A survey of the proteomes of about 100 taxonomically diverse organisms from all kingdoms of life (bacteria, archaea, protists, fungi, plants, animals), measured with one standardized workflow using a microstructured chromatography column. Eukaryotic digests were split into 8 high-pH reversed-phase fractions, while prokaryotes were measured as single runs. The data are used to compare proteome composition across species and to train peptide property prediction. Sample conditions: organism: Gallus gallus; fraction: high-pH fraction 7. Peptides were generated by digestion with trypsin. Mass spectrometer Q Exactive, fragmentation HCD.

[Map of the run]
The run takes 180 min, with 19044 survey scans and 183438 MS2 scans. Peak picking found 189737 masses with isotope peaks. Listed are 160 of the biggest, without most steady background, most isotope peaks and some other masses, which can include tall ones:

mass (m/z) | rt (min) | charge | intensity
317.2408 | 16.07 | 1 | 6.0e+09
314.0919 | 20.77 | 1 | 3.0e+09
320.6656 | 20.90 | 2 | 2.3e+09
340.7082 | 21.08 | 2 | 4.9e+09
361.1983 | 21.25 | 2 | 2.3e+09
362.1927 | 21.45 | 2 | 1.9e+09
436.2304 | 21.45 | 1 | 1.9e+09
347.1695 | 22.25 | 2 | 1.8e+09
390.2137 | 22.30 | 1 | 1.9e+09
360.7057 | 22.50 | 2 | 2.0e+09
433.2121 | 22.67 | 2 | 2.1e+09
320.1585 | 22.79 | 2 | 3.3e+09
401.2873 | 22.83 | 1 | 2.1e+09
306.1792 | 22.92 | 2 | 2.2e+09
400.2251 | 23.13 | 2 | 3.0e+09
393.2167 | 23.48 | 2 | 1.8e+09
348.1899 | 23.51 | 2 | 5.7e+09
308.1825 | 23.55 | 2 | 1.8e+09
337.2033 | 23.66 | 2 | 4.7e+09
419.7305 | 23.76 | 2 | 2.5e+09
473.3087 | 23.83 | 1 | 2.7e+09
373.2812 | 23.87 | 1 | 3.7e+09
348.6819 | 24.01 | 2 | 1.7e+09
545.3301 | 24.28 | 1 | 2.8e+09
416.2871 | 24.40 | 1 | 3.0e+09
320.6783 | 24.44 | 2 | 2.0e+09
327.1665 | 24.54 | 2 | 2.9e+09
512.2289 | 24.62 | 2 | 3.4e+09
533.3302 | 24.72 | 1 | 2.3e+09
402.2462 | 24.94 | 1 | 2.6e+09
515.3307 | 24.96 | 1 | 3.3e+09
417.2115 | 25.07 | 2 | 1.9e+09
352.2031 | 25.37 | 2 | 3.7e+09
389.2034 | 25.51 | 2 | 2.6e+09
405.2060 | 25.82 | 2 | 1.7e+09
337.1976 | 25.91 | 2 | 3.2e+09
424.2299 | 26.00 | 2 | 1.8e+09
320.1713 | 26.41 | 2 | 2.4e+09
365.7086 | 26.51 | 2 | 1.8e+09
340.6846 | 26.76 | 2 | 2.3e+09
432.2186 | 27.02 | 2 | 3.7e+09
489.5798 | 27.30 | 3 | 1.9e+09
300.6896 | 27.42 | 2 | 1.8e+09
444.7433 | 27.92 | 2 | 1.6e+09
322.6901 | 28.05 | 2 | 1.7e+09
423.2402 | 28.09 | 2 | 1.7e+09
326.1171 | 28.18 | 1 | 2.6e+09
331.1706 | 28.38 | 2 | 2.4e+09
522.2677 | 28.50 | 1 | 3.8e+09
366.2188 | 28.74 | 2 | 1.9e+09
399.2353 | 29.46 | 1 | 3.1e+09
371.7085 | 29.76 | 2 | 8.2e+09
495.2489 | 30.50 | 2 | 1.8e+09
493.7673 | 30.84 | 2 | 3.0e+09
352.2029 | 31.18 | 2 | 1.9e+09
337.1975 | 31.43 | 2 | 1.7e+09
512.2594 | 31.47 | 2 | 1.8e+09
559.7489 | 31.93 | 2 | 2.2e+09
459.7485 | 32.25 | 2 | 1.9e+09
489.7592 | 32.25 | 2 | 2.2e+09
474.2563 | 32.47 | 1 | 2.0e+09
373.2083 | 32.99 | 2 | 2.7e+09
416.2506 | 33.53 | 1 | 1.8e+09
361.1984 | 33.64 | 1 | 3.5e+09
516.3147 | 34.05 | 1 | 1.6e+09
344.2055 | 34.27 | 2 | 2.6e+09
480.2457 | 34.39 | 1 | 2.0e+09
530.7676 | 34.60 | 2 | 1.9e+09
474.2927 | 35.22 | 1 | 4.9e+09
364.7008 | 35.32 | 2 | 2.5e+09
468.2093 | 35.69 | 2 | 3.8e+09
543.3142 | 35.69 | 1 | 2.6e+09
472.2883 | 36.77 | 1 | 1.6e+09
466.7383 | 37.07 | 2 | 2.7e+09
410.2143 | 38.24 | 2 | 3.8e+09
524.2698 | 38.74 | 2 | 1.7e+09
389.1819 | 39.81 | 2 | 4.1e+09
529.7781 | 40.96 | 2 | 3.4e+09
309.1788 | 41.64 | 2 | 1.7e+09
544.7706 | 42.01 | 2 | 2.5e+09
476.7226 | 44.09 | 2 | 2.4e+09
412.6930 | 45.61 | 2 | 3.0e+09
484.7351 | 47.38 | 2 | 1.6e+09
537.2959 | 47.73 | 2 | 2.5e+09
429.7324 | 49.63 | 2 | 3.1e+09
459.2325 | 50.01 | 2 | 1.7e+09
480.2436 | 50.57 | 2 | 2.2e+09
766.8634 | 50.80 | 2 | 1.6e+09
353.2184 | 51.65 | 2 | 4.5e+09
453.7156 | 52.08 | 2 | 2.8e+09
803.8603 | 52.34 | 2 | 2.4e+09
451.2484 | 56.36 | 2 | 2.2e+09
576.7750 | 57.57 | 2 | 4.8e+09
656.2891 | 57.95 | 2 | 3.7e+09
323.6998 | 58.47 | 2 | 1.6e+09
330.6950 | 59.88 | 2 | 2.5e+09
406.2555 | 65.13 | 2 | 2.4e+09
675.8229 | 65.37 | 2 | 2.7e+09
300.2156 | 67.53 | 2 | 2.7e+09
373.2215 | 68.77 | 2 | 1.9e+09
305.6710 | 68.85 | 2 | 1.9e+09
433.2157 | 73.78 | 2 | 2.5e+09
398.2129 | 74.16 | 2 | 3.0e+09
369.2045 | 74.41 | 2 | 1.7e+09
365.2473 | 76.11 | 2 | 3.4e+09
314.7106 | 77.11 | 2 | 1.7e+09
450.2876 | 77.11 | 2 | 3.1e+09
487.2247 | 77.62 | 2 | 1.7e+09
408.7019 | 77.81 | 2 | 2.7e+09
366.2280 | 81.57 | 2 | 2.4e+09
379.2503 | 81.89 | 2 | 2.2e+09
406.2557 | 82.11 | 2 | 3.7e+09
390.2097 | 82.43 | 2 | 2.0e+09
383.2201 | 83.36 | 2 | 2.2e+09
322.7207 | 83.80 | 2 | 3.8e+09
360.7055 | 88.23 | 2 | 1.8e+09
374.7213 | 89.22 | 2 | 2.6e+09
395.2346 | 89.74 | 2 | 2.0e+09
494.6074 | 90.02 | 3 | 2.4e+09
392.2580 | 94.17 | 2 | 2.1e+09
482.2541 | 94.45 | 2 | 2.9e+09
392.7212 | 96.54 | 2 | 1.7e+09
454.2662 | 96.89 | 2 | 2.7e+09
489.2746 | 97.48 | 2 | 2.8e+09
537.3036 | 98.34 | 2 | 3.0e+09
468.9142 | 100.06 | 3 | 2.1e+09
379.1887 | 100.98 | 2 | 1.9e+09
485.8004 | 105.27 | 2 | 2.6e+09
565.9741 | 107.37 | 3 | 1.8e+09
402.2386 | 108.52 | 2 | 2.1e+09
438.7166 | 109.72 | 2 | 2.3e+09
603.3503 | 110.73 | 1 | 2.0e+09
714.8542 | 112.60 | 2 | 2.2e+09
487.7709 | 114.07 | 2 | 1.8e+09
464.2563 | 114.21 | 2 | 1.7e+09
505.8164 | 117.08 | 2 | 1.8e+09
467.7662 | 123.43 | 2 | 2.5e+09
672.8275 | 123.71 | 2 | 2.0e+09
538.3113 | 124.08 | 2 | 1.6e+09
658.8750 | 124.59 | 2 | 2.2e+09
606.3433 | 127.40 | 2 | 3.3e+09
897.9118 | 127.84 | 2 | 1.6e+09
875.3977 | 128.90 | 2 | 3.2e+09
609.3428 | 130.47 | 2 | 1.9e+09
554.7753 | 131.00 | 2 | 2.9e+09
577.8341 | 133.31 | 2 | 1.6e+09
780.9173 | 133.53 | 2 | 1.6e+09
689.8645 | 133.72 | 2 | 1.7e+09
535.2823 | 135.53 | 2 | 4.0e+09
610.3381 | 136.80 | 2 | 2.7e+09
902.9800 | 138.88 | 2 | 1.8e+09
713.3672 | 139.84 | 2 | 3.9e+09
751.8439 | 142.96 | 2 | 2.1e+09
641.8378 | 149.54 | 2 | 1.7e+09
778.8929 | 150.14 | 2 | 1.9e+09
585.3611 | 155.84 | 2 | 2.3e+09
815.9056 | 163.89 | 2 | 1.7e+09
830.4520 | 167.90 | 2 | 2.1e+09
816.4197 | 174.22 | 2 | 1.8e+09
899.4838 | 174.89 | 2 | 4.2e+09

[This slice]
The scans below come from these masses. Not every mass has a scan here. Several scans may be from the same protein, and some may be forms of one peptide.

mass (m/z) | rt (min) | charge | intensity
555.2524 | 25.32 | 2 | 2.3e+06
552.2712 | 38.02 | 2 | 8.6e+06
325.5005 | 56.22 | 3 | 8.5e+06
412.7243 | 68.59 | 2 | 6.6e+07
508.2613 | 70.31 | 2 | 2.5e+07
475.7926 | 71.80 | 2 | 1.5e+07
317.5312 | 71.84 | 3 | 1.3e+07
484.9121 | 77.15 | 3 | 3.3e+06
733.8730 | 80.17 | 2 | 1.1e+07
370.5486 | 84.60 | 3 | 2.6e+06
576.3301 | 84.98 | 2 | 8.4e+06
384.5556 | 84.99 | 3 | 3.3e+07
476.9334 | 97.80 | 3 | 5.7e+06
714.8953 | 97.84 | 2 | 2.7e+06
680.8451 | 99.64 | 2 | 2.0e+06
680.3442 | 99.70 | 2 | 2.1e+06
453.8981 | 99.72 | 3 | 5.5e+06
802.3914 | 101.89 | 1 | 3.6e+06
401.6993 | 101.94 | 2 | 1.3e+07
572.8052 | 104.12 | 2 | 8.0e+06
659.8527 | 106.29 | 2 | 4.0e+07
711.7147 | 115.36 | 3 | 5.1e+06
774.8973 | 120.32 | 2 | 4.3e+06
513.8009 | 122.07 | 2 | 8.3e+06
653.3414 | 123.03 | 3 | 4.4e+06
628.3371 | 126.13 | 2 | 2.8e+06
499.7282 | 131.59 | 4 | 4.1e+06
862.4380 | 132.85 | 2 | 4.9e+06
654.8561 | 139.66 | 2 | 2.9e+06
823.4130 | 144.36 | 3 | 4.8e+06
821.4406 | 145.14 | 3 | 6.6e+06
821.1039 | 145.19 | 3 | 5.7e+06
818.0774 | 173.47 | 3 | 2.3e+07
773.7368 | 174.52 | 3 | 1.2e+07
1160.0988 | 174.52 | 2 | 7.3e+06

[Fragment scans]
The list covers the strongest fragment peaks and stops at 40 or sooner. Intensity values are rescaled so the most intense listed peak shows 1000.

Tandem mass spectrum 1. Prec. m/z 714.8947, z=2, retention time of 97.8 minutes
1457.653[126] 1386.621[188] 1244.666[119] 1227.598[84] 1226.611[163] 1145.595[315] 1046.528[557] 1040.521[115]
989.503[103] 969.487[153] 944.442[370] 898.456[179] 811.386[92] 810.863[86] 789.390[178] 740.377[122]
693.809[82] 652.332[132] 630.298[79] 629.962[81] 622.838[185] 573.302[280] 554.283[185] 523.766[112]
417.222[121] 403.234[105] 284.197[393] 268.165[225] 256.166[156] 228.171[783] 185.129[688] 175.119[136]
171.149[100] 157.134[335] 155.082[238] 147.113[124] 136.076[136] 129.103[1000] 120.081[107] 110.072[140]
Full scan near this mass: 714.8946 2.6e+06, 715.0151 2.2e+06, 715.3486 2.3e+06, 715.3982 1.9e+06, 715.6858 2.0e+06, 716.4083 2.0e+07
Shortlist:
* ALVVGSLHYVQDK (99%)
Fragment ions: [(110.07, "Imm-H"), (129.10, "y1-H2O"), (136.08, "Imm-Y"), (147.11, "y1"), (157.13, "a2"), (185.13, "b2"), (256.17, "internal-VVG"), (284.20, "b3"), (523.77, "y9++"), (573.30, "y10++"), (622.84, "y11++"), (652.33, "y5"), (789.39, "y6"), (989.50, "y8"), (1046.53, "y9"), (1145.60, "y10"), (1244.67, "y11")]

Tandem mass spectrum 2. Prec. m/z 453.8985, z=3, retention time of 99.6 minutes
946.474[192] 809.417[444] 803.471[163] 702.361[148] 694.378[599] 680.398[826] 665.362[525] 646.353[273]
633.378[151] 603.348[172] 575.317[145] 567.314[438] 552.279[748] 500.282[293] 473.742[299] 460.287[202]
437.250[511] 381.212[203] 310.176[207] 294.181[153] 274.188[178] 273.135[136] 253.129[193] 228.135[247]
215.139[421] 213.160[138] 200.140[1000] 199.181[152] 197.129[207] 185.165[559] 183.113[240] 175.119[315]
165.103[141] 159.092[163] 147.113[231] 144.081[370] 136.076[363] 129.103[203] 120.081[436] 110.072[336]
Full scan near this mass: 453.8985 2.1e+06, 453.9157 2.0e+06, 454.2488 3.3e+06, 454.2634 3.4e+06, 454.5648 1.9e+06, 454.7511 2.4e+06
Shortlist:
* INWHYADTLAR (99%)
Fragment ions: [(110.07, "Imm-H"), (136.08, "Imm-Y"), (159.09, "Imm-W"), (175.12, "y1"), (200.14, "a2"), (228.14, "b2"), (460.29, "y4"), (473.74, "y8++"), (575.32, "y5"), (646.35, "y6"), (809.42, "y7"), (946.47, "y8")]

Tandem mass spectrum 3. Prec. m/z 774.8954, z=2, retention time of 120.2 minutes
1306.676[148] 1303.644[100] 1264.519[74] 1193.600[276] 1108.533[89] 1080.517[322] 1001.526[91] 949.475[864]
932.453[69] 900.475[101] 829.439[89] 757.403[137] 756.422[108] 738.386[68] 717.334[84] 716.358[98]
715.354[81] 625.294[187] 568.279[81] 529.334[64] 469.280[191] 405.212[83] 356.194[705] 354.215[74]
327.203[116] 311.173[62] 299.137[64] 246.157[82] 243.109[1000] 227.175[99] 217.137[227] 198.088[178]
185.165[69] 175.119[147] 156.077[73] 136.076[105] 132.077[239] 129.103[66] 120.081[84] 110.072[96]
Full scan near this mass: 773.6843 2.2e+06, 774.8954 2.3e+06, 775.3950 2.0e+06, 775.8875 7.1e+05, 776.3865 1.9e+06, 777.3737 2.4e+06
Shortlist:
* [+57.0215]-GQILMPNIGYGSNK (75%)
* another sequence or form (25%)
Fragment ions: [(129.10, "y1-H2O"), (136.08, "Imm-Y"), (227.18, "internal-IL"), (243.11, "b2"), (356.19, "b3"), (405.21, "y4"), (469.28, "b4"), (568.28, "y5"), (625.29, "y6"), (738.39, "y7"), (932.45, "y9-NH3"), (949.48, "y9"), (1080.52, "y10"), (1193.60, "y11"), (1306.68, "y12")]

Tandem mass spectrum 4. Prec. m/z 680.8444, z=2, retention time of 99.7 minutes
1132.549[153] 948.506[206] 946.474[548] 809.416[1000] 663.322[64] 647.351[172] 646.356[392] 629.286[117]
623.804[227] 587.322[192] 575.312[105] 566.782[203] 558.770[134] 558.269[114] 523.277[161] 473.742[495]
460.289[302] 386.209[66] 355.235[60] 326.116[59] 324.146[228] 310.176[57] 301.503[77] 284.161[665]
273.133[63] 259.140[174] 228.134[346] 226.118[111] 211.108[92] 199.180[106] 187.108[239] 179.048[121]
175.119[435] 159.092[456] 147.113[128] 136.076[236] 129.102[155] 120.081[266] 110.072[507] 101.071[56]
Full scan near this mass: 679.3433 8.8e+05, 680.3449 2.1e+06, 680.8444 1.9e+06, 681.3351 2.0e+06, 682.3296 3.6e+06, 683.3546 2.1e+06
Shortlist:
* INWHYADTLAR isolated at M+1 (99%)
Fragment ions: [(110.07, "Imm-H"), (136.08, "Imm-Y"), (159.09, "Imm-W"), (175.12, "y1"), (211.11, "b2-NH3"), (228.13, "b2"), (324.15, "internal-WH"), (460.29, "y4"), (473.74, "y8++"), (558.27, "y9-NH3++"), (558.77, "y9-NH3++ iso1"), (566.78, "y9++"), (575.31, "y5"), (623.80, "y10++"), (646.36, "y6"), (809.42, "y7"), (946.47, "y8"), (1132.55, "y9")]

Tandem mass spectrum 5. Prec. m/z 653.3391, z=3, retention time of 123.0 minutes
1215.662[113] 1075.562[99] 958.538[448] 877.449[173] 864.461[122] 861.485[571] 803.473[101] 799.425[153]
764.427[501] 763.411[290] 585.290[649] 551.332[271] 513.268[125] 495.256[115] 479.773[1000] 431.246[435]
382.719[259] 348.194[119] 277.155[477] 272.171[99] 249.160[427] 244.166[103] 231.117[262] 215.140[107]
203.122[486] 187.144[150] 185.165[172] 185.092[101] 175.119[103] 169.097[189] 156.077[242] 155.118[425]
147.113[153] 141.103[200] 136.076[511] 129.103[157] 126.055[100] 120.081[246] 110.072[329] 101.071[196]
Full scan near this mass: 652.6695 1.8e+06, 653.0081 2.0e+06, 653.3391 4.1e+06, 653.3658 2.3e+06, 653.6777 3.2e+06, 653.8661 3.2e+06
Shortlist:
* VMPSLGASPLQNPDPIGHK (90%)
Fragment ions: [(101.07, "Imm-Q"), (110.07, "Imm-H"), (129.10, "y1-H2O"), (147.11, "y1"), (203.12, "a2"), (231.12, "b2"), (513.27, "internal-PSLGAS"), (551.33, "y5"), (763.41, "y7"), (864.46, "y17++"), (877.45, "y8"), (1215.66, "y11")]

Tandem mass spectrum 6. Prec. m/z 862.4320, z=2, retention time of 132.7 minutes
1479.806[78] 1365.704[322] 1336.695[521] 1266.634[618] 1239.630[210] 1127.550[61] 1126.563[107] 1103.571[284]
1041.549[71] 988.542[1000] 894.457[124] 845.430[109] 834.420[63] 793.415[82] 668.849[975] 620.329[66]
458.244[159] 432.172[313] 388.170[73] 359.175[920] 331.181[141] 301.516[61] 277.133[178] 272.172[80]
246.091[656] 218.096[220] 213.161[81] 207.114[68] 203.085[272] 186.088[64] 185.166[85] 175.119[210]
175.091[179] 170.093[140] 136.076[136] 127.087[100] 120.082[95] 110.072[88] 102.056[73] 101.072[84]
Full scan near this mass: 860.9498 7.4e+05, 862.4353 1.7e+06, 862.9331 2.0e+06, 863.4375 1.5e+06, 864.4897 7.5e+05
Shortlist:
* NMLVYDPTTSTLNVR (90%)
Fragment ions: [(136.08, "Imm-Y"), (175.12, "y1"), (185.17, "internal-LV-CO"), (213.16, "internal-LV"), (218.10, "a2"), (246.09, "b2"), (331.18, "a3"), (359.18, "b3"), (458.24, "b4"), (988.54, "y9"), (1103.57, "y10"), (1266.63, "y11"), (1365.70, "y12")]

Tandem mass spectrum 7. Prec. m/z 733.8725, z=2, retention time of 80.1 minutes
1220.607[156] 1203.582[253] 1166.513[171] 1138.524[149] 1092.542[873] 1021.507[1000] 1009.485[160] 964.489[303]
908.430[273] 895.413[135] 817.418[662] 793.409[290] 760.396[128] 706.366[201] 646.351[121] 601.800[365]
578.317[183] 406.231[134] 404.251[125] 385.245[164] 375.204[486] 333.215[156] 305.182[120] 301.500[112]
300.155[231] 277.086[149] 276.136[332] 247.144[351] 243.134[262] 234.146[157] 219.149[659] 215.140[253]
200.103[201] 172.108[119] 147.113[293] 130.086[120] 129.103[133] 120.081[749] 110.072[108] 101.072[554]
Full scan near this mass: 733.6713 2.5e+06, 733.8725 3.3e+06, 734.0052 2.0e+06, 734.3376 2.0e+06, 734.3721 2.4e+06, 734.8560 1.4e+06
Shortlist:
* VFQAGFGNNQASVK (99%)
Fragment ions: [(101.07, "Imm-Q"), (120.08, "Imm-F"), (129.10, "y1-H2O"), (130.09, "y1-NH3"), (147.11, "y1"), (172.11, "internal-QA-CO"), (200.10, "internal-QA"), (219.15, "a2"), (247.14, "b2"), (276.14, "internal-FQ"), (333.22, "y3"), (375.20, "b3"), (404.25, "y4"), (601.80, "y12-H2O++"), (646.35, "y6"), (760.40, "y7"), (817.42, "y8"), (964.49, "y9"), (1021.51, "y10"), (1092.54, "y11"), (1203.58, "y12-NH3"), (1220.61, "y12")]
Looks chimeric with: LEGIEGDTVM[+15.9949]ETDSGATATASK (3+), giving y2 234.15, b2 243.13, b3 300.16, y3 305.18, y4 406.23, y6 578.32, y9 793.41, y10 908.43, y11 1009.49, y12 1138.52

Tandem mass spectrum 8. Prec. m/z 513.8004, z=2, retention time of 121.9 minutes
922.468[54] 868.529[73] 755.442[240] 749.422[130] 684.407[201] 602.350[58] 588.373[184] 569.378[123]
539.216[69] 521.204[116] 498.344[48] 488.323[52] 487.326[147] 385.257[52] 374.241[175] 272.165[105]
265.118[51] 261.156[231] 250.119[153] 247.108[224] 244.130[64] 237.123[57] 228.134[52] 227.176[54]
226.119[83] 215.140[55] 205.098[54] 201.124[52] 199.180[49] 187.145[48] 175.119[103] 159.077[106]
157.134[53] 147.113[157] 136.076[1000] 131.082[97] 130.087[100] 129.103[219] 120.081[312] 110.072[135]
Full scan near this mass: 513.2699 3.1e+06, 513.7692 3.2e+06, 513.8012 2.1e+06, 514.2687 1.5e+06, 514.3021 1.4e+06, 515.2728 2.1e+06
Shortlist:
* SALADALLPR (99%)
Fragment ions: [(131.08, "a2"), (159.08, "b2"), (175.12, "y1"), (272.17, "b3"), (385.26, "y3"), (498.34, "y4"), (569.38, "y5"), (684.41, "y6"), (755.44, "b8"), (868.53, "y8")]

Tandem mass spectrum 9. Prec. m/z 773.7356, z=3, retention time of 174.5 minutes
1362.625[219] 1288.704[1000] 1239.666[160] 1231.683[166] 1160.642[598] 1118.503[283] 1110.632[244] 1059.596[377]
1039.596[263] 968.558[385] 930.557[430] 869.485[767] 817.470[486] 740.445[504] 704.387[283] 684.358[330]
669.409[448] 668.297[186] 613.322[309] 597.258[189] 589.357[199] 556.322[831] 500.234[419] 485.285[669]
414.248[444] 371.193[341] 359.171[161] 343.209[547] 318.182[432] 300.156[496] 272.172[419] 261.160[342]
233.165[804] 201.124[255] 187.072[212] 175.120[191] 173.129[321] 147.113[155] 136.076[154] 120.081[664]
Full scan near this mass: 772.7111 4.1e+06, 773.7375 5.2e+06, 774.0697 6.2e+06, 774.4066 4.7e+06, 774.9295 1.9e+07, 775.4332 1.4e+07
Shortlist:
* DALAELAGGGPGAEAAVEALAAAAPR (99%)
Fragment ions: [(175.12, "y1"), (187.07, "b2"), (272.17, "y2"), (300.16, "b3"), (343.21, "y3"), (371.19, "b4"), (414.25, "y4"), (485.29, "y5"), (500.23, "b5"), (556.32, "y6"), (613.32, "b6"), (669.41, "y7"), (684.36, "b7"), (740.45, "y8"), (869.49, "y9"), (968.56, "y10"), (1039.60, "y11"), (1110.63, "y12"), (1239.67, "y13")]

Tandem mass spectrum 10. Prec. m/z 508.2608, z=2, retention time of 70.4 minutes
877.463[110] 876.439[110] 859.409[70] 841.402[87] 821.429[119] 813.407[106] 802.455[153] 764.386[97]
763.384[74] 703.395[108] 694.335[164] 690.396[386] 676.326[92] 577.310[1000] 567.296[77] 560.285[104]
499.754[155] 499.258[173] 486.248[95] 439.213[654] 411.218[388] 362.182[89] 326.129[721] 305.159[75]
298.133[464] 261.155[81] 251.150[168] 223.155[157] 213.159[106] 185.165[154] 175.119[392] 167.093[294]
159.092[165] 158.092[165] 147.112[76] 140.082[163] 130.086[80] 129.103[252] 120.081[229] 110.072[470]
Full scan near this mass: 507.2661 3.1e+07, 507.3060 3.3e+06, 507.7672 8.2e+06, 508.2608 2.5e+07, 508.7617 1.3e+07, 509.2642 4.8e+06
Shortlist:
* H[+57.0215]MLPTGFR (70%)
* [+57.0215]-HMLPTGFR (20%)
The doubt is over which residue is modified.
Fragment ions for the first candidate: [(110.07, "Imm-H"), (120.08, "Imm-F"), (158.09, "y1-NH3"), (167.09, "a1"), (175.12, "y1"), (298.13, "a2"), (305.16, "y2-NH3"), (326.13, "b2"), (362.18, "y3-NH3"), (411.22, "y7++"), (439.21, "b3"), (499.26, "precursor-H2O++"), (560.29, "y5-NH3"), (577.31, "y5"), (676.33, "b6-H2O"), (690.40, "y6"), (694.34, "b6"), (813.41, "a7"), (821.43, "y7"), (841.40, "b7")]

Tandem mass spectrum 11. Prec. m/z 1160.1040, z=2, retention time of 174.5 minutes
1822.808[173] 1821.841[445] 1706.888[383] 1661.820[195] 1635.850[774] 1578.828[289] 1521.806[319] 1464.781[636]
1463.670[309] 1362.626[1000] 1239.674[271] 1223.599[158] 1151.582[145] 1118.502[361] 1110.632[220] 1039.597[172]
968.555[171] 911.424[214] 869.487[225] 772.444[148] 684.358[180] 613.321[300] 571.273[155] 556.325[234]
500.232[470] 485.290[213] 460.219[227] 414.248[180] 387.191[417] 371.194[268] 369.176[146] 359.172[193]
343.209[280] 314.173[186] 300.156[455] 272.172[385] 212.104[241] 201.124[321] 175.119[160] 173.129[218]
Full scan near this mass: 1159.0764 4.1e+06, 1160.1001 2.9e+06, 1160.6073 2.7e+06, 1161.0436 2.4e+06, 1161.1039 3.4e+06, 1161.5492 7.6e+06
The same neutral mass as scan 9, at another charge and at about the same time. Recurring here: that scan's y3, y4, y6, y9, y10, y11, y12 and y13.
Shortlist:
* DALAELAGGGPGAEAAVEALAAAAPR (99%)
Fragment ions: [(175.12, "y1"), (212.10, "internal-GGP"), (272.17, "y2"), (300.16, "b3"), (314.17, "internal-LAE"), (343.21, "y3"), (371.19, "b4"), (414.25, "y4"), (500.23, "b5"), (556.33, "y6"), (613.32, "b6"), (684.36, "b7"), (869.49, "y9"), (968.56, "y10"), (1039.60, "y11"), (1110.63, "y12"), (1151.58, "precursor-NH3++"), (1239.67, "y13"), (1464.78, "y16"), (1521.81, "y17"), (1578.83, "y18"), (1635.85, "y19"), (1706.89, "y20")]
Looks chimeric with: SLADLPNFTPFPDEWTVEDK (2+), giving b2 201.12, b4 387.19, y9 1118.50, y11 1362.63, y12 1463.67, y15 1821.84

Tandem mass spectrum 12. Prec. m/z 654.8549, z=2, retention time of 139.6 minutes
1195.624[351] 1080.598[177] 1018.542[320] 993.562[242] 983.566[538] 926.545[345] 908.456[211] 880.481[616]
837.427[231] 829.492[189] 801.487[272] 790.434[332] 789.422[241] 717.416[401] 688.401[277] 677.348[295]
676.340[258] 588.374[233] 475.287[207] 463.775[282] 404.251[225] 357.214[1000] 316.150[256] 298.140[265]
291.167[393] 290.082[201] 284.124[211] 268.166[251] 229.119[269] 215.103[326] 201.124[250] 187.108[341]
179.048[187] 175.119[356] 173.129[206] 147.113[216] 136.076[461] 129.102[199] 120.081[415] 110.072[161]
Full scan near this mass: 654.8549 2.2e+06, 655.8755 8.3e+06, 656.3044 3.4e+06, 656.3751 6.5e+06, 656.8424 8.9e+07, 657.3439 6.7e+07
Shortlist:
* LN[+0.9840]SLYELAISGK (99%)
Fragment ions: [(129.10, "y1-H2O"), (136.08, "Imm-Y"), (147.11, "y1"), (187.11, "y2-NH3"), (201.12, "a2"), (229.12, "b2"), (291.17, "y3"), (298.14, "b3-H2O"), (316.15, "b3"), (404.25, "y4"), (475.29, "y5"), (588.37, "y6"), (717.42, "y7"), (880.48, "y8"), (993.56, "y9"), (1018.54, "b9"), (1080.60, "y10"), (1195.62, "y11")]

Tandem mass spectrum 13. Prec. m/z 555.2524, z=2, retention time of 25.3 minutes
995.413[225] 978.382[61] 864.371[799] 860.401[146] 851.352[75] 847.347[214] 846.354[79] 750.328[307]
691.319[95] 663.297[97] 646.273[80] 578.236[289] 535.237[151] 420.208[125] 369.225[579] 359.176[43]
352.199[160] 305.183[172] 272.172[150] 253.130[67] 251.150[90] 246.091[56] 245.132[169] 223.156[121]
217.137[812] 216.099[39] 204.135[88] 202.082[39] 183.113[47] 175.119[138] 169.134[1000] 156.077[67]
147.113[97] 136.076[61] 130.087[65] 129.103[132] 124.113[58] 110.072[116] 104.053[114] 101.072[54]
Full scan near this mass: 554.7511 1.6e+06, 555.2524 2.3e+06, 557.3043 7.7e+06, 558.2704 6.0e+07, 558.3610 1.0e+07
Shortlist:
* LMNSQDDTGK isolated at M+1 (99%)
Fragment ions: [(101.07, "Imm-Q"), (104.05, "Imm-M"), (129.10, "y1-H2O"), (130.09, "y1-NH3"), (147.11, "y1"), (202.08, "internal-NS"), (204.14, "y2"), (216.10, "internal-SQ"), (217.14, "a2"), (245.13, "b2"), (246.09, "internal-MN"), (305.18, "y3"), (359.18, "b3"), (420.21, "y4"), (535.24, "y5"), (646.27, "y6-NH3"), (663.30, "y6"), (750.33, "y7"), (846.35, "y8-H2O"), (847.35, "y8-NH3"), (864.37, "y8"), (978.38, "y9-NH3"), (995.41, "y9")]

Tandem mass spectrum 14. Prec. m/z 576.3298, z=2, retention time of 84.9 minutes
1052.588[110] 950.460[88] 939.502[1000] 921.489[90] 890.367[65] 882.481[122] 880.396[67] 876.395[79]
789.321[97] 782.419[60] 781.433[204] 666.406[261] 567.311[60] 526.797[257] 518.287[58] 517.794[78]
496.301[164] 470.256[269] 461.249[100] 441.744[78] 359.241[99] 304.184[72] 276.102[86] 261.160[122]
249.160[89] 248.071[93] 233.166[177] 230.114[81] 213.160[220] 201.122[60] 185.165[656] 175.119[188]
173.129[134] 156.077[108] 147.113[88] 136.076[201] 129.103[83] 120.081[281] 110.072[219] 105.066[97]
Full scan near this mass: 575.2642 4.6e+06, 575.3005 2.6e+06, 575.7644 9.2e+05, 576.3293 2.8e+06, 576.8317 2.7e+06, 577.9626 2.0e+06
Shortlist:
* VLGTDGLHALR (99%)
Fragment ions: [(110.07, "Imm-H"), (175.12, "y1"), (185.17, "a2"), (213.16, "b2"), (359.24, "y3"), (441.74, "y8++"), (461.25, "y9-H2O++"), (470.26, "y9++"), (496.30, "y4"), (517.79, "y10-H2O++"), (518.29, "y10-NH3++"), (526.80, "y10++"), (666.41, "y6"), (781.43, "y7"), (882.48, "y8"), (921.49, "y9-H2O"), (939.50, "y9"), (1052.59, "y10")]

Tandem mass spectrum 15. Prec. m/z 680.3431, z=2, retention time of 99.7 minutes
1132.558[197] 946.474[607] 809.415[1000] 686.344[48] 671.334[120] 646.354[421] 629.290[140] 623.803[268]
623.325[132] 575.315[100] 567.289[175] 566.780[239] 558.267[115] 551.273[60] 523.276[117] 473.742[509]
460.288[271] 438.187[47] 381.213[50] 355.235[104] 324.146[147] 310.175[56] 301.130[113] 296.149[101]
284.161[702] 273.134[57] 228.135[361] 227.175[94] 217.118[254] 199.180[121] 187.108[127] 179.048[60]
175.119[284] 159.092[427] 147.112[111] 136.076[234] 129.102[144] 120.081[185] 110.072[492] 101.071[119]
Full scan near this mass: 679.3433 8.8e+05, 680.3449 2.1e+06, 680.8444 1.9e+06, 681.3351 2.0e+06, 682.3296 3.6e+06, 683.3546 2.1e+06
Same neutral mass as scan 2, at another charge and at about the same time. Recurring here: that scan's b2, y1, y4, y5, y6, y7, y8 and y8++.
Shortlist:
* INWHYADTLAR (99%)
Fragment ions: [(110.07, "Imm-H"), (136.08, "Imm-Y"), (159.09, "Imm-W"), (175.12, "y1"), (228.14, "b2"), (273.13, "internal-NW-CO"), (296.15, "internal-WH-CO"), (301.13, "internal-NW"), (324.15, "internal-WH"), (438.19, "internal-NWH"), (460.29, "y4"), (473.74, "y8++"), (523.28, "a4"), (551.27, "b4"), (558.27, "y9-NH3++"), (566.78, "y9++"), (575.32, "y5"), (623.80, "y10++"), (646.35, "y6"), (671.33, "precursor-H2O++"), (809.42, "y7"), (946.47, "y8"), (1132.56, "y9")]

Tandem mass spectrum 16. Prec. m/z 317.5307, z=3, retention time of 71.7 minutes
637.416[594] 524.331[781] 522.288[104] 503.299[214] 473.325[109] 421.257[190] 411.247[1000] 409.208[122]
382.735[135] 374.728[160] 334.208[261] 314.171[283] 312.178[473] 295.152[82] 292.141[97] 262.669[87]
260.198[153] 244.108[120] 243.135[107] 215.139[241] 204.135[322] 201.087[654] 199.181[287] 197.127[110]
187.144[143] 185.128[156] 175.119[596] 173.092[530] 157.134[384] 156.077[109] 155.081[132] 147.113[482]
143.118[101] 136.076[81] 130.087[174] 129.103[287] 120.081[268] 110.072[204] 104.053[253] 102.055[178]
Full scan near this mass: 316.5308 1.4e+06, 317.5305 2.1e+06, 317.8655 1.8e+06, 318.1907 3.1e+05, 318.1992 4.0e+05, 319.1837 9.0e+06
Shortlist:
* IAELIVHR (99%)
Fragment ions: [(102.06, "Imm-E"), (110.07, "Imm-H"), (157.13, "a2"), (173.09, "internal-AE-CO"), (175.12, "y1"), (185.13, "b2"), (201.09, "internal-AE"), (215.14, "internal-EL-CO"), (243.14, "internal-EL"), (262.67, "y4++"), (295.15, "y2-NH3"), (312.18, "y2"), (314.17, "b3"), (374.73, "y6-H2O++"), (411.25, "y3"), (524.33, "y4"), (637.42, "y5")]

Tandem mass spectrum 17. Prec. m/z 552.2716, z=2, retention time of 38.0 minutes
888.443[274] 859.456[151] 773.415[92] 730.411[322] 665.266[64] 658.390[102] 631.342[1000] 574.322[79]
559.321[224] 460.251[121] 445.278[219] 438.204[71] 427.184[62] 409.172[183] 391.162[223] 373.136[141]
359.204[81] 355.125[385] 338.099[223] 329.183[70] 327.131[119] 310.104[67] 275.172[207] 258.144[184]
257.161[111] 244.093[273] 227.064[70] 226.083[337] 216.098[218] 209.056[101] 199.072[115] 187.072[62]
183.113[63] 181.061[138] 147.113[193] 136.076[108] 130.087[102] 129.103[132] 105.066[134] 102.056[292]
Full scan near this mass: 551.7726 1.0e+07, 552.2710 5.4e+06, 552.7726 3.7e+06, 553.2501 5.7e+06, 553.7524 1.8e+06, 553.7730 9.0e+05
Shortlist:
* SQDDVVTPSR (99%)
Fragment ions: [(199.07, "b2-NH3"), (216.10, "b2"), (359.20, "y3"), (460.25, "y4"), (559.32, "y5"), (658.39, "y6"), (773.42, "y7"), (888.44, "y8")]
Looks chimeric with: QDEVDAVAQK (2+), giving y1 147.11, b2 244.09, y2 275.17, b3 373.14, y4 445.28, y6 631.34, y7 730.41, y8 859.46

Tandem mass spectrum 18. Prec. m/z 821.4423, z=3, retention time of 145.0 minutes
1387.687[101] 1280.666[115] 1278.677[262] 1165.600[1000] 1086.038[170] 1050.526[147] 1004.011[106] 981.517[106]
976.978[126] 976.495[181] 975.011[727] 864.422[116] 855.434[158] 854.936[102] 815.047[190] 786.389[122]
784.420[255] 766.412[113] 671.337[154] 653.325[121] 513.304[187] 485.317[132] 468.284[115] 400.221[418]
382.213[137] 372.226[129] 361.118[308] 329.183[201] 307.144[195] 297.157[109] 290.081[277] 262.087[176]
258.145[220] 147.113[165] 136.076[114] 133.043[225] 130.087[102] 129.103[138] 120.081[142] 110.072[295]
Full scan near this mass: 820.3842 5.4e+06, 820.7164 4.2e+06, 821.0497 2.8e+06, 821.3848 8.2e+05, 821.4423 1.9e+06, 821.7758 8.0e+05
Shortlist:
* SGLAALPGAASSSILPSPEQHITTR isolated at M+1 (90%)
Fragment ions: [(110.07, "Imm-H"), (258.15, "b3"), (297.16, "internal-PGAA"), (329.18, "b4"), (372.23, "a5"), (382.21, "b5-H2O"), (400.22, "b5"), (513.30, "b6"), (975.01, "y19++"), (981.52, "y8"), (1050.53, "y9-H2O"), (1165.60, "y10"), (1278.68, "y11")]

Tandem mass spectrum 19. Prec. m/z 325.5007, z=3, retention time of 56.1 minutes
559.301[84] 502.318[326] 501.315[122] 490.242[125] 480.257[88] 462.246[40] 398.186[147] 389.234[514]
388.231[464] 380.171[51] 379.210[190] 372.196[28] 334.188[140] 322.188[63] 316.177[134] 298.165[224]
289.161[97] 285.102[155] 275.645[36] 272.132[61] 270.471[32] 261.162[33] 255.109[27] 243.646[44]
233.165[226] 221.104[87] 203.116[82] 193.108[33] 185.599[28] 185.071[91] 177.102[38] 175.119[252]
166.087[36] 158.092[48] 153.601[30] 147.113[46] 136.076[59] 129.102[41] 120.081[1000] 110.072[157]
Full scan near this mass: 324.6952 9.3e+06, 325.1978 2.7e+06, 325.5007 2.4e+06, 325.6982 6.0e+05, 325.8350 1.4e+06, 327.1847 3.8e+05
Shortlist:
* HM[+15.9949]LPTGFR (99%)
Fragment ions: [(110.07, "Imm-H"), (120.08, "Imm-F"), (158.09, "y1-NH3"), (175.12, "y1"), (193.11, "y5+++"), (221.10, "b2-CH4SO"), (285.10, "b2"), (289.16, "y5++"), (322.19, "y2"), (334.19, "b3-CH4SO"), (379.21, "y3"), (398.19, "b3"), (462.25, "y4-H2O"), (480.26, "y4"), (559.30, "y5-H2O")]

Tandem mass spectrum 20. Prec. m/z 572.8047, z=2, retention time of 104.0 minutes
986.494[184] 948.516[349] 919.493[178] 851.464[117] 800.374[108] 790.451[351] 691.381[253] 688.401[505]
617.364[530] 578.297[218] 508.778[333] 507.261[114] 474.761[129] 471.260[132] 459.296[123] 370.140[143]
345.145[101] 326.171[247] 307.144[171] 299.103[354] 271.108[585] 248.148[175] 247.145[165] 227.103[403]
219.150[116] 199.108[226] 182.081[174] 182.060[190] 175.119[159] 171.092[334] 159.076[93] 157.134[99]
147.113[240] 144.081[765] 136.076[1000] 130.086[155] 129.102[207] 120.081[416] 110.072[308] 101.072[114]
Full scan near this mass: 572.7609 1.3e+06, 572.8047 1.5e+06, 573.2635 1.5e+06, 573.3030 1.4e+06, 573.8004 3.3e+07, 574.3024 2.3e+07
Shortlist:
* GAPEVIASLC[+57.0215]K (99%)
Fragment ions: [(101.07, "a2"), (129.10, "y1-H2O"), (130.09, "y1-NH3"), (147.11, "y1"), (307.14, "y2"), (326.17, "internal-PEV"), (507.26, "y4"), (508.78, "y9++"), (578.30, "y5"), (691.38, "y6"), (790.45, "y7"), (919.49, "y8")]

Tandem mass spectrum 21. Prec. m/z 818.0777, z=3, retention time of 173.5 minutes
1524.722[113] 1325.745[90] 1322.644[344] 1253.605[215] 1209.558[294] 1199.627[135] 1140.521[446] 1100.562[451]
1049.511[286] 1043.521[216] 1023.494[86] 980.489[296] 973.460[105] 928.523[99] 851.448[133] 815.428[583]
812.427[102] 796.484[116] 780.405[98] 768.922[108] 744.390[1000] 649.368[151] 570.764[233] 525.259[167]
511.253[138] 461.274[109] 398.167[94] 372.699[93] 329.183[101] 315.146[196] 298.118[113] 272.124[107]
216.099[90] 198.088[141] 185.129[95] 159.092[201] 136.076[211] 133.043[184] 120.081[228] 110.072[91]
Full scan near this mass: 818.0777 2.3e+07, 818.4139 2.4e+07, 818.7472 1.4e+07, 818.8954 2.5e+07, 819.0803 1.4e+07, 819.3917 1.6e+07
Shortlist:
* LALVHDMAEC[+57.0215]IVGDIAPADNISK (99%)
Fragment ions: [(110.07, "Imm-H"), (133.04, "Imm-C(cam)"), (185.13, "b2"), (272.12, "internal-VGD"), (372.70, "y7++"), (398.17, "internal-PADN"), (461.27, "y4"), (511.25, "internal-PADNI"), (570.76, "b10++"), (649.37, "b6"), (744.39, "y7"), (780.41, "b7"), (815.43, "y8"), (851.45, "b8"), (980.49, "b9"), (1100.56, "y11"), (1140.52, "b10"), (1199.63, "y12"), (1253.61, "b11"), (1524.72, "b14")]

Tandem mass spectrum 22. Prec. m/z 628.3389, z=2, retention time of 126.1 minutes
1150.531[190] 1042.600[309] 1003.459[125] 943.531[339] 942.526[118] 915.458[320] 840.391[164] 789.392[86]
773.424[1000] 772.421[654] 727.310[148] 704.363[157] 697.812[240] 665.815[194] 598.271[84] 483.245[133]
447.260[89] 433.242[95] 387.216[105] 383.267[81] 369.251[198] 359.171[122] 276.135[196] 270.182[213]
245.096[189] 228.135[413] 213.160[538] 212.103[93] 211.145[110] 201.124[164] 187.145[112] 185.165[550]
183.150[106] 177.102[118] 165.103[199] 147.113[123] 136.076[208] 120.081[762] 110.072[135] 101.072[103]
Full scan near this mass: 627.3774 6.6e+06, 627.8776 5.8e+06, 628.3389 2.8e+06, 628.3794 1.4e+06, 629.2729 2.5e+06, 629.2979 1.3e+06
Shortlist:
* INLPNPSEFPK (60%)
* another sequence or form (40%)
Fragment ions: [(120.08, "Imm-F"), (147.11, "y1"), (228.14, "b2"), (704.36, "y6"), (915.46, "y8")]

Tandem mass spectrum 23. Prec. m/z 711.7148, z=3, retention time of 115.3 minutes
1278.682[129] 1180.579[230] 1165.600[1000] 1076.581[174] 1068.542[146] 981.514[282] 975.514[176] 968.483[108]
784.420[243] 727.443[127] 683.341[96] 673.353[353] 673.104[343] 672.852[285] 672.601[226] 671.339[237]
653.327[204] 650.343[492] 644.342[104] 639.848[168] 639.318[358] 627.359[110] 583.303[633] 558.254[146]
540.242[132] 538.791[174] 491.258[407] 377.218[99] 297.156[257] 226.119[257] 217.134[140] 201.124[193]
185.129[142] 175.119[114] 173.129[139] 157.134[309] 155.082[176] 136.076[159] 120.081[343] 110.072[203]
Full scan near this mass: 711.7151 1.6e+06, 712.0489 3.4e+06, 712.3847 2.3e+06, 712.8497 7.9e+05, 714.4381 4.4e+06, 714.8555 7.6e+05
Shortlist:
* ALPGAASSSILPSPEQHITTR (90%)
Fragment ions: [(110.07, "Imm-H"), (157.13, "a2"), (175.12, "y1"), (185.13, "b2"), (226.12, "internal-PGA"), (297.16, "internal-PGAA"), (377.22, "y3"), (491.26, "y8++"), (583.30, "y10++"), (627.36, "y5"), (639.85, "y11++"), (650.34, "y19+++"), (981.51, "y8"), (1068.54, "y9"), (1165.60, "y10"), (1278.68, "y11")]

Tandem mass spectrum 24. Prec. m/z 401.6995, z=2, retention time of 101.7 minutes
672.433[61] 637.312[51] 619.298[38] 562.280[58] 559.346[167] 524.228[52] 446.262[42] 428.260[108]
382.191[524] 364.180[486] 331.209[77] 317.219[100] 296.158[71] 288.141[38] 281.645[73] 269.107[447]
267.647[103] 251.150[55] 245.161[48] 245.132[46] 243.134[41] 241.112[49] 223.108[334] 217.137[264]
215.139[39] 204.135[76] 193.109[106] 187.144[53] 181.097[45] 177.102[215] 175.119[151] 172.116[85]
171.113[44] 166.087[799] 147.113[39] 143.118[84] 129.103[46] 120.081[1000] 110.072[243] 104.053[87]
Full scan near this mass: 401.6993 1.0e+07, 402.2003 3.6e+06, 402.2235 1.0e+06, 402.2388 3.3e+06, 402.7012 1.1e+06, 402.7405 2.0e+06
Shortlist:
* HMLPTGF (85%)
* another sequence or form (15%)
Fragment ions: [(104.05, "Imm-M"), (110.07, "Imm-H"), (120.08, "Imm-F"), (166.09, "y1"), (217.14, "internal-ML-CO"), (223.11, "y2"), (241.11, "a2"), (245.13, "internal-ML"), (269.11, "b2"), (281.65, "b5-H2O++"), (364.18, "b3-H2O"), (382.19, "b3"), (562.28, "b5-H2O"), (619.30, "b6-H2O"), (637.31, "b6")]

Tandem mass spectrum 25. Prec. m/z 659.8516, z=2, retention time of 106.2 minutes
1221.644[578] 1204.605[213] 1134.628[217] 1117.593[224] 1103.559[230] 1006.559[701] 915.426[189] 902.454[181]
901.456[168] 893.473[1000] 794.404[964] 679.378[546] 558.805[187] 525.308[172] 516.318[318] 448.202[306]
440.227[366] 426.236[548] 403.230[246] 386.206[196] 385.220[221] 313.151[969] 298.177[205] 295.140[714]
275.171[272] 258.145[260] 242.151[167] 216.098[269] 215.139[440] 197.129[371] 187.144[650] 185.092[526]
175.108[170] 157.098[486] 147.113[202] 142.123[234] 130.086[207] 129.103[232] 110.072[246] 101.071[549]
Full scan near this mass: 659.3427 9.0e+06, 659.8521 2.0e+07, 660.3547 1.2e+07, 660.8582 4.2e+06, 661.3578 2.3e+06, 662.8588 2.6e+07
Shortlist:
* PSQLVDYLQQK (99%)
Fragment ions: [(101.07, "Imm-Q"), (129.10, "y1-H2O"), (130.09, "y1-NH3"), (147.11, "y1"), (157.10, "a2"), (185.09, "b2"), (216.10, "internal-SQ"), (242.15, "internal-QL"), (258.15, "y2-NH3"), (275.17, "y2"), (295.14, "b3-H2O"), (313.15, "b3"), (385.22, "y3-H2O"), (386.21, "y3-NH3"), (403.23, "y3"), (426.24, "b4"), (516.32, "y4"), (525.31, "b5"), (558.81, "y9-H2O++"), (679.38, "y5"), (794.40, "y6"), (893.47, "y7"), (1006.56, "y8"), (1117.59, "y9-NH3"), (1221.64, "y10")]

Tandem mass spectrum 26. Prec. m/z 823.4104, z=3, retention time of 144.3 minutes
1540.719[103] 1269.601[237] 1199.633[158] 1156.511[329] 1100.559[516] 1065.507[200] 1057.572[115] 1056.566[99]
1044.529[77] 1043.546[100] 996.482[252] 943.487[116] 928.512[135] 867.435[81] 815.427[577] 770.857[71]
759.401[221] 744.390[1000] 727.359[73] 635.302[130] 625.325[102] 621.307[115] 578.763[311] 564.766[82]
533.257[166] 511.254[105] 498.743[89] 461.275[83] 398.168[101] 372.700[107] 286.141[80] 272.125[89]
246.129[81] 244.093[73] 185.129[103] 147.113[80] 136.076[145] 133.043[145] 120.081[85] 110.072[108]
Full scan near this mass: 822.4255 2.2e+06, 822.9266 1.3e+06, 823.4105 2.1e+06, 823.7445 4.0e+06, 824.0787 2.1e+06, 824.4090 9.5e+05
Compared with scan 21, this peptide measures about 16.00 Da heavier. Recurring here: scan 21's b2, y4, y7, y7++, y8, y11 and y12. Moved by the same mass, divided by the ion's charge: that scan's b8 to 867.44, b9 to 996.48, b10 to 1156.51, b10++ to 578.76, b11 to 1269.60.
Shortlist:
* LALVHDM[+15.9949]AEC[+57.0215]IVGDIAPADNISK (99%)
Fragment ions: [(110.07, "Imm-H"), (133.04, "Imm-C(cam)"), (147.11, "y1"), (185.13, "b2"), (272.13, "internal-VGD"), (286.14, "internal-GDI"), (372.70, "y7++"), (398.17, "internal-PADN"), (461.28, "y4"), (498.74, "b9++"), (511.25, "internal-PADNI"), (578.76, "b10++"), (635.30, "b11++"), (727.36, "y7-NH3"), (744.39, "y7"), (770.86, "b14++"), (815.43, "y8"), (867.44, "b8"), (928.51, "y9"), (996.48, "b9"), (1043.55, "y10"), (1100.56, "y11"), (1156.51, "b10"), (1199.63, "y12"), (1269.60, "b11"), (1540.72, "b14")]

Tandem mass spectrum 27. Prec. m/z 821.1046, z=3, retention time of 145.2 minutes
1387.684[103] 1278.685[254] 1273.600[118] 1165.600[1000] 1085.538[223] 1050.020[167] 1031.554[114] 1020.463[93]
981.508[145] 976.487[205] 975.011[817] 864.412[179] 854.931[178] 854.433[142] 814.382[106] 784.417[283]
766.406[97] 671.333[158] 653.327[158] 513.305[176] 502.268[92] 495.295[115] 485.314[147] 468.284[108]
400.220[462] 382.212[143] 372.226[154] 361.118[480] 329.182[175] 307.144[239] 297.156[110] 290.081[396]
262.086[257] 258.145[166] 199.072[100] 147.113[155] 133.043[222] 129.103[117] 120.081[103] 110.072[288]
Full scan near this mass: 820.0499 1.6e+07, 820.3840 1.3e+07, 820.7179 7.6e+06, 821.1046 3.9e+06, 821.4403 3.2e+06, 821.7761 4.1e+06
Compared with scan 23, this peptide measures about 328.17 Da heavier. Recurring here: scan 23's y8, y10 and y11. Shifted by that mass: that scan's b2 to 513.31 (b6 here).
Shortlist:
* SGLAALPGAASSSILPSPEQHITTR (90%)
Fragment ions: [(110.07, "Imm-H"), (258.15, "b3"), (297.16, "internal-PGAA"), (329.18, "b4"), (372.23, "a5"), (382.21, "b5-H2O"), (400.22, "b5"), (495.30, "b6-H2O"), (513.31, "b6"), (975.01, "y19++"), (981.51, "y8"), (1031.55, "y20++"), (1165.60, "y10"), (1278.69, "y11")]

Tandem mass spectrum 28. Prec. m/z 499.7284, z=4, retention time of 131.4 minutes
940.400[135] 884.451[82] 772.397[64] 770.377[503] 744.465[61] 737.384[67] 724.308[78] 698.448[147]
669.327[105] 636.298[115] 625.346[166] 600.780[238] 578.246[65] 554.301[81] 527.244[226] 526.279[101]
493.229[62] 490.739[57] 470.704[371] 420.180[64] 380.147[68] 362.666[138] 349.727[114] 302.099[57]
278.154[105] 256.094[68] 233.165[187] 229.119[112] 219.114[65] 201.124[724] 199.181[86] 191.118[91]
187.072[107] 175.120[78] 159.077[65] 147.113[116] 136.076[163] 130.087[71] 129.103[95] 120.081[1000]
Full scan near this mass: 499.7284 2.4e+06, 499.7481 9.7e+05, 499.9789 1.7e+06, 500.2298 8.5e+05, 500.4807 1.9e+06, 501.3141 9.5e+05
Shortlist:
* DLGREAWDIESSPMMMK (85%)
* another sequence or form (15%)
Fragment ions: [(129.10, "y1-H2O"), (130.09, "y1-NH3"), (147.11, "y1"), (201.12, "a2"), (229.12, "b2"), (278.15, "y2"), (362.67, "y6++"), (470.70, "y8++"), (527.24, "y9++"), (940.40, "y8")]

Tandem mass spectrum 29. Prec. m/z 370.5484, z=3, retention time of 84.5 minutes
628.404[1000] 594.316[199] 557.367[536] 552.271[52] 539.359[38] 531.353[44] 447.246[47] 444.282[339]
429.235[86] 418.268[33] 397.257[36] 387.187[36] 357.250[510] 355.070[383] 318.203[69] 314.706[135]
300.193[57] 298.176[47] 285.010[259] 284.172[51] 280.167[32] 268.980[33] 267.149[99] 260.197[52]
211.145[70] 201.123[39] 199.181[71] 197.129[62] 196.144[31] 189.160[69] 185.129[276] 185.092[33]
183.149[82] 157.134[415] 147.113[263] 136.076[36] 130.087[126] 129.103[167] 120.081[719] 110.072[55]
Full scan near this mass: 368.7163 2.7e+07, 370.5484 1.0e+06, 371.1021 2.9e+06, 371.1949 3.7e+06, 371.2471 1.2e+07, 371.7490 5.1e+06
Shortlist:
* KDTHPLATVK (35%)
* LLDGSNILHK (30%)
* another sequence or form (35%)
The fragments do not clearly separate these candidates.
Fragment ions for the first candidate: [(110.07, "Imm-H"), (129.10, "y1-H2O"), (130.09, "y1-NH3"), (147.11, "y1"), (201.12, "y4-NH3++"), (314.71, "y6++"), (418.27, "y4"), (531.35, "y5"), (628.40, "y6")]

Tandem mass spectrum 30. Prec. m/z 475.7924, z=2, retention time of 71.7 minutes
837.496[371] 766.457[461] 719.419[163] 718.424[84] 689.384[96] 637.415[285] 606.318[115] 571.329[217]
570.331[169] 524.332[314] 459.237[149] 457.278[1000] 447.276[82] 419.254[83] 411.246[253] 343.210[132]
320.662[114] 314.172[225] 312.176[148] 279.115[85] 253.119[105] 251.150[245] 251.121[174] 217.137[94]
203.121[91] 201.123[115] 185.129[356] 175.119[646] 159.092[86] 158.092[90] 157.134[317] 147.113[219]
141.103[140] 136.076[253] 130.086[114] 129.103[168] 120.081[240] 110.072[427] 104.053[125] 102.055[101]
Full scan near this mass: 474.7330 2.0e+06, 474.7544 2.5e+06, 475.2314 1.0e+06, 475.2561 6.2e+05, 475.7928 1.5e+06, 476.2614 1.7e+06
Same neutral mass as scan 16, at another charge and at about the same time. Recurring here: that scan's b2, b3, y1, y2, y3, y4 and y5.
Shortlist:
* IAELIVHR (99%)
Fragment ions: [(102.06, "Imm-E"), (110.07, "Imm-H"), (157.13, "a2"), (158.09, "y1-NH3"), (175.12, "y1"), (185.13, "b2"), (312.18, "y2"), (314.17, "b3"), (411.25, "y3"), (419.25, "y7++"), (524.33, "y4"), (637.42, "y5"), (766.46, "y6"), (837.50, "y7")]

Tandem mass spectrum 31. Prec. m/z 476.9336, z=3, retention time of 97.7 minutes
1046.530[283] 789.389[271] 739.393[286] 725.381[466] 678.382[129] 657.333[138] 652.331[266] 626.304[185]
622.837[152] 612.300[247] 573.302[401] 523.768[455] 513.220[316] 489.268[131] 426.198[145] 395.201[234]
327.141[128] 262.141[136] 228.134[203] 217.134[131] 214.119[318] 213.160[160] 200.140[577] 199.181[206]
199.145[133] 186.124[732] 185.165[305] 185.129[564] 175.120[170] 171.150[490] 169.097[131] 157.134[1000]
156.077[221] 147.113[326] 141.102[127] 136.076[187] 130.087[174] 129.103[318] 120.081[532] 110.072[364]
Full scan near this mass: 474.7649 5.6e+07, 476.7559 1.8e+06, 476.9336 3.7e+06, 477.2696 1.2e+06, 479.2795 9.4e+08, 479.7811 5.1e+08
The same neutral mass as scan 1, in a different charge state and at about the same time. Recurring here: scan 1's b2, y1, y5, y6, y9, y9++, y10++ and y11++.
Shortlist:
* ALVVGSLHYVQDK (99%)
Fragment ions: [(110.07, "Imm-H"), (129.10, "y1-H2O"), (130.09, "y1-NH3"), (136.08, "Imm-Y"), (147.11, "y1"), (157.13, "a2"), (171.15, "internal-VV-CO"), (185.13, "b2"), (185.17, "internal-LV-CO"), (199.15, "internal-VV"), (200.14, "internal-VQ-CO"), (213.16, "internal-LV"), (228.13, "internal-VQ"), (262.14, "y2"), (395.20, "y6++"), (489.27, "y4"), (523.77, "y9++"), (573.30, "y10++"), (622.84, "y11++"), (652.33, "y5"), (789.39, "y6"), (1046.53, "y9")]

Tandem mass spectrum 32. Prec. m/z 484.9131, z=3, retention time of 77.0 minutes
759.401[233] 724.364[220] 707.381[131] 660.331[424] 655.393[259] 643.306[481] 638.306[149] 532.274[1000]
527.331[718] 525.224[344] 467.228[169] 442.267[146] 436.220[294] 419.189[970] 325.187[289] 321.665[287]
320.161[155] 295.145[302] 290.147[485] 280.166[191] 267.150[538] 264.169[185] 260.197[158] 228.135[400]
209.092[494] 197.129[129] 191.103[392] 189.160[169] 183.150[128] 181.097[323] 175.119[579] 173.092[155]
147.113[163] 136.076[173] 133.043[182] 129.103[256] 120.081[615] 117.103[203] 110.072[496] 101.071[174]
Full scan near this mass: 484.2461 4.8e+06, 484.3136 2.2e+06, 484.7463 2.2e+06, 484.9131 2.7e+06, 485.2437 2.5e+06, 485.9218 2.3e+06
Shortlist:
* YRSLWSQLEDR (90%)
Fragment ions: [(101.07, "Imm-Q"), (136.08, "Imm-Y"), (175.12, "y1"), (290.15, "y2"), (321.67, "y5-H2O++"), (419.19, "y3"), (467.23, "y7++"), (532.27, "y4"), (643.31, "y5-NH3"), (660.33, "y5")]

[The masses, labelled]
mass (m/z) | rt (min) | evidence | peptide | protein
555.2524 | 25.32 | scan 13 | LMNSQDDTGK isolated at M+1 | TTI1
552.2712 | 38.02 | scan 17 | SQDDVVTPSR | COL12A1
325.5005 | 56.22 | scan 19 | HM[+15.9949]LPTGFR | RPL32
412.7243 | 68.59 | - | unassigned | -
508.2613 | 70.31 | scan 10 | H[+57.0215]MLPTGFR (site uncertain) | RPL32
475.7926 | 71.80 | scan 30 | IAELIVHR | TTI1
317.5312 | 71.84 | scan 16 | IAELIVHR | TTI1
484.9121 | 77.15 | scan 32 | YRSLWSQLEDR | -
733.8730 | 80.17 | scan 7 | VFQAGFGNNQASVK | TARBP1
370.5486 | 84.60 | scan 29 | KDTHPLATVK (only a guess) | -
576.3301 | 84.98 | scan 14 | VLGTDGLHALR | TARBP1
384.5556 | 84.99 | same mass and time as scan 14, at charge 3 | VLGTDGLHALR | TARBP1
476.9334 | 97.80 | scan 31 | ALVVGSLHYVQDK | TARBP1
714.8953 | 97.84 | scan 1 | ALVVGSLHYVQDK | TARBP1
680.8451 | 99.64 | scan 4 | INWHYADTLAR isolated at M+1 | ATP13A3
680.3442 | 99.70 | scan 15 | INWHYADTLAR | ATP13A3
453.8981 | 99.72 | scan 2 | INWHYADTLAR | ATP13A3
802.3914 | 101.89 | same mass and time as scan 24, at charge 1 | HMLPTGF | RPL32
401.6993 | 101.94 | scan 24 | HMLPTGF | RPL32
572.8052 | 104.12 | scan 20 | GAPEVIASLC[+57.0215]K | ATP13A3
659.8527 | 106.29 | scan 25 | PSQLVDYLQQK | TARBP1
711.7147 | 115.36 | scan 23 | ALPGAASSSILPSPEQHITTR | TTI1
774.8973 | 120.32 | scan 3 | [+57.0215]-GQILMPNIGYGSNK (uncertain) | RPL32, if the peptide is right
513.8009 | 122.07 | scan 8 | SALADALLPR | TARBP1
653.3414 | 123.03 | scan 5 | VMPSLGASPLQNPDPIGHK | ATP13A3
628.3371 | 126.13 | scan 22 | INLPNPSEFPK (uncertain) | ATP13A3, if the peptide is right
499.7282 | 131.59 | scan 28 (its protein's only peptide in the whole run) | DLGREAWDIESSPMMMK | MAP4 (rests on one peptide)
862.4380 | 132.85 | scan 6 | NMLVYDPTTSTLNVR | COL12A1
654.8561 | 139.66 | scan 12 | LN[+0.9840]SLYELAISGK | TARBP1
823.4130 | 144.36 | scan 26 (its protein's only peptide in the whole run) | LALVHDM[+15.9949]AEC[+57.0215]IVGDIAPADNISK | HDDC2 (rests on one peptide)
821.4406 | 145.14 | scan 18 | SGLAALPGAASSSILPSPEQHITTR isolated at M+1 | TTI1
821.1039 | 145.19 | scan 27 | SGLAALPGAASSSILPSPEQHITTR | TTI1
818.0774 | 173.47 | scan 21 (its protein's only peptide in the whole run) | LALVHDMAEC[+57.0215]IVGDIAPADNISK | HDDC2 (rests on one peptide)
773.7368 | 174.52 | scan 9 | DALAELAGGGPGAEAAVEALAAAAPR | TARBP1
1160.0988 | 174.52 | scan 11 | DALAELAGGGPGAEAAVEALAAAAPR | TARBP1

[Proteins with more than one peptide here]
- Scans 1, 7, 8, 9, 11, 12, 14, 25 and 31: 7 peptides of tRNA (guanosine(18)-2'-O)-methyltransferase TARBP1 (TARBP1, A0A8V0XZY1). These scans cover residues 113-138, 208-217, 322-333, 470-480, 1125-1138, 1421-1433 and 1453-1463 of its 1550 residues.
- Scans 2, 4, 5, 15 and 20: 3 peptides of Polyamine-transporting ATPase 13A3 (ATP13A3, A0A8V0YNW3). These scans cover residues 146-164, 707-717 and 841-851 of its 1311 residues. Scan 22 may belong here too.
- Scans 6 and 17: 2 peptides of Collagen alpha-1(XII) chain (COL12A1, P13944). These scans cover residues 1312-1321 and 1853-1867 of its 3124 residues.
- Scans 10, 19 and 24: 2 peptides of 60S ribosomal protein L32 (RPL32, A0A8V0Z2T8). These scans cover residues 74-81 of its 141 residues. Scan 3 may belong here too.
- Scans 13, 16, 18, 23, 27 and 30: 4 peptides of TELO2-interacting protein 1 homolog (TTI1, A0A8V0YT54). These scans cover residues 465-472, 585-594 and 789-813 of its 1293 residues.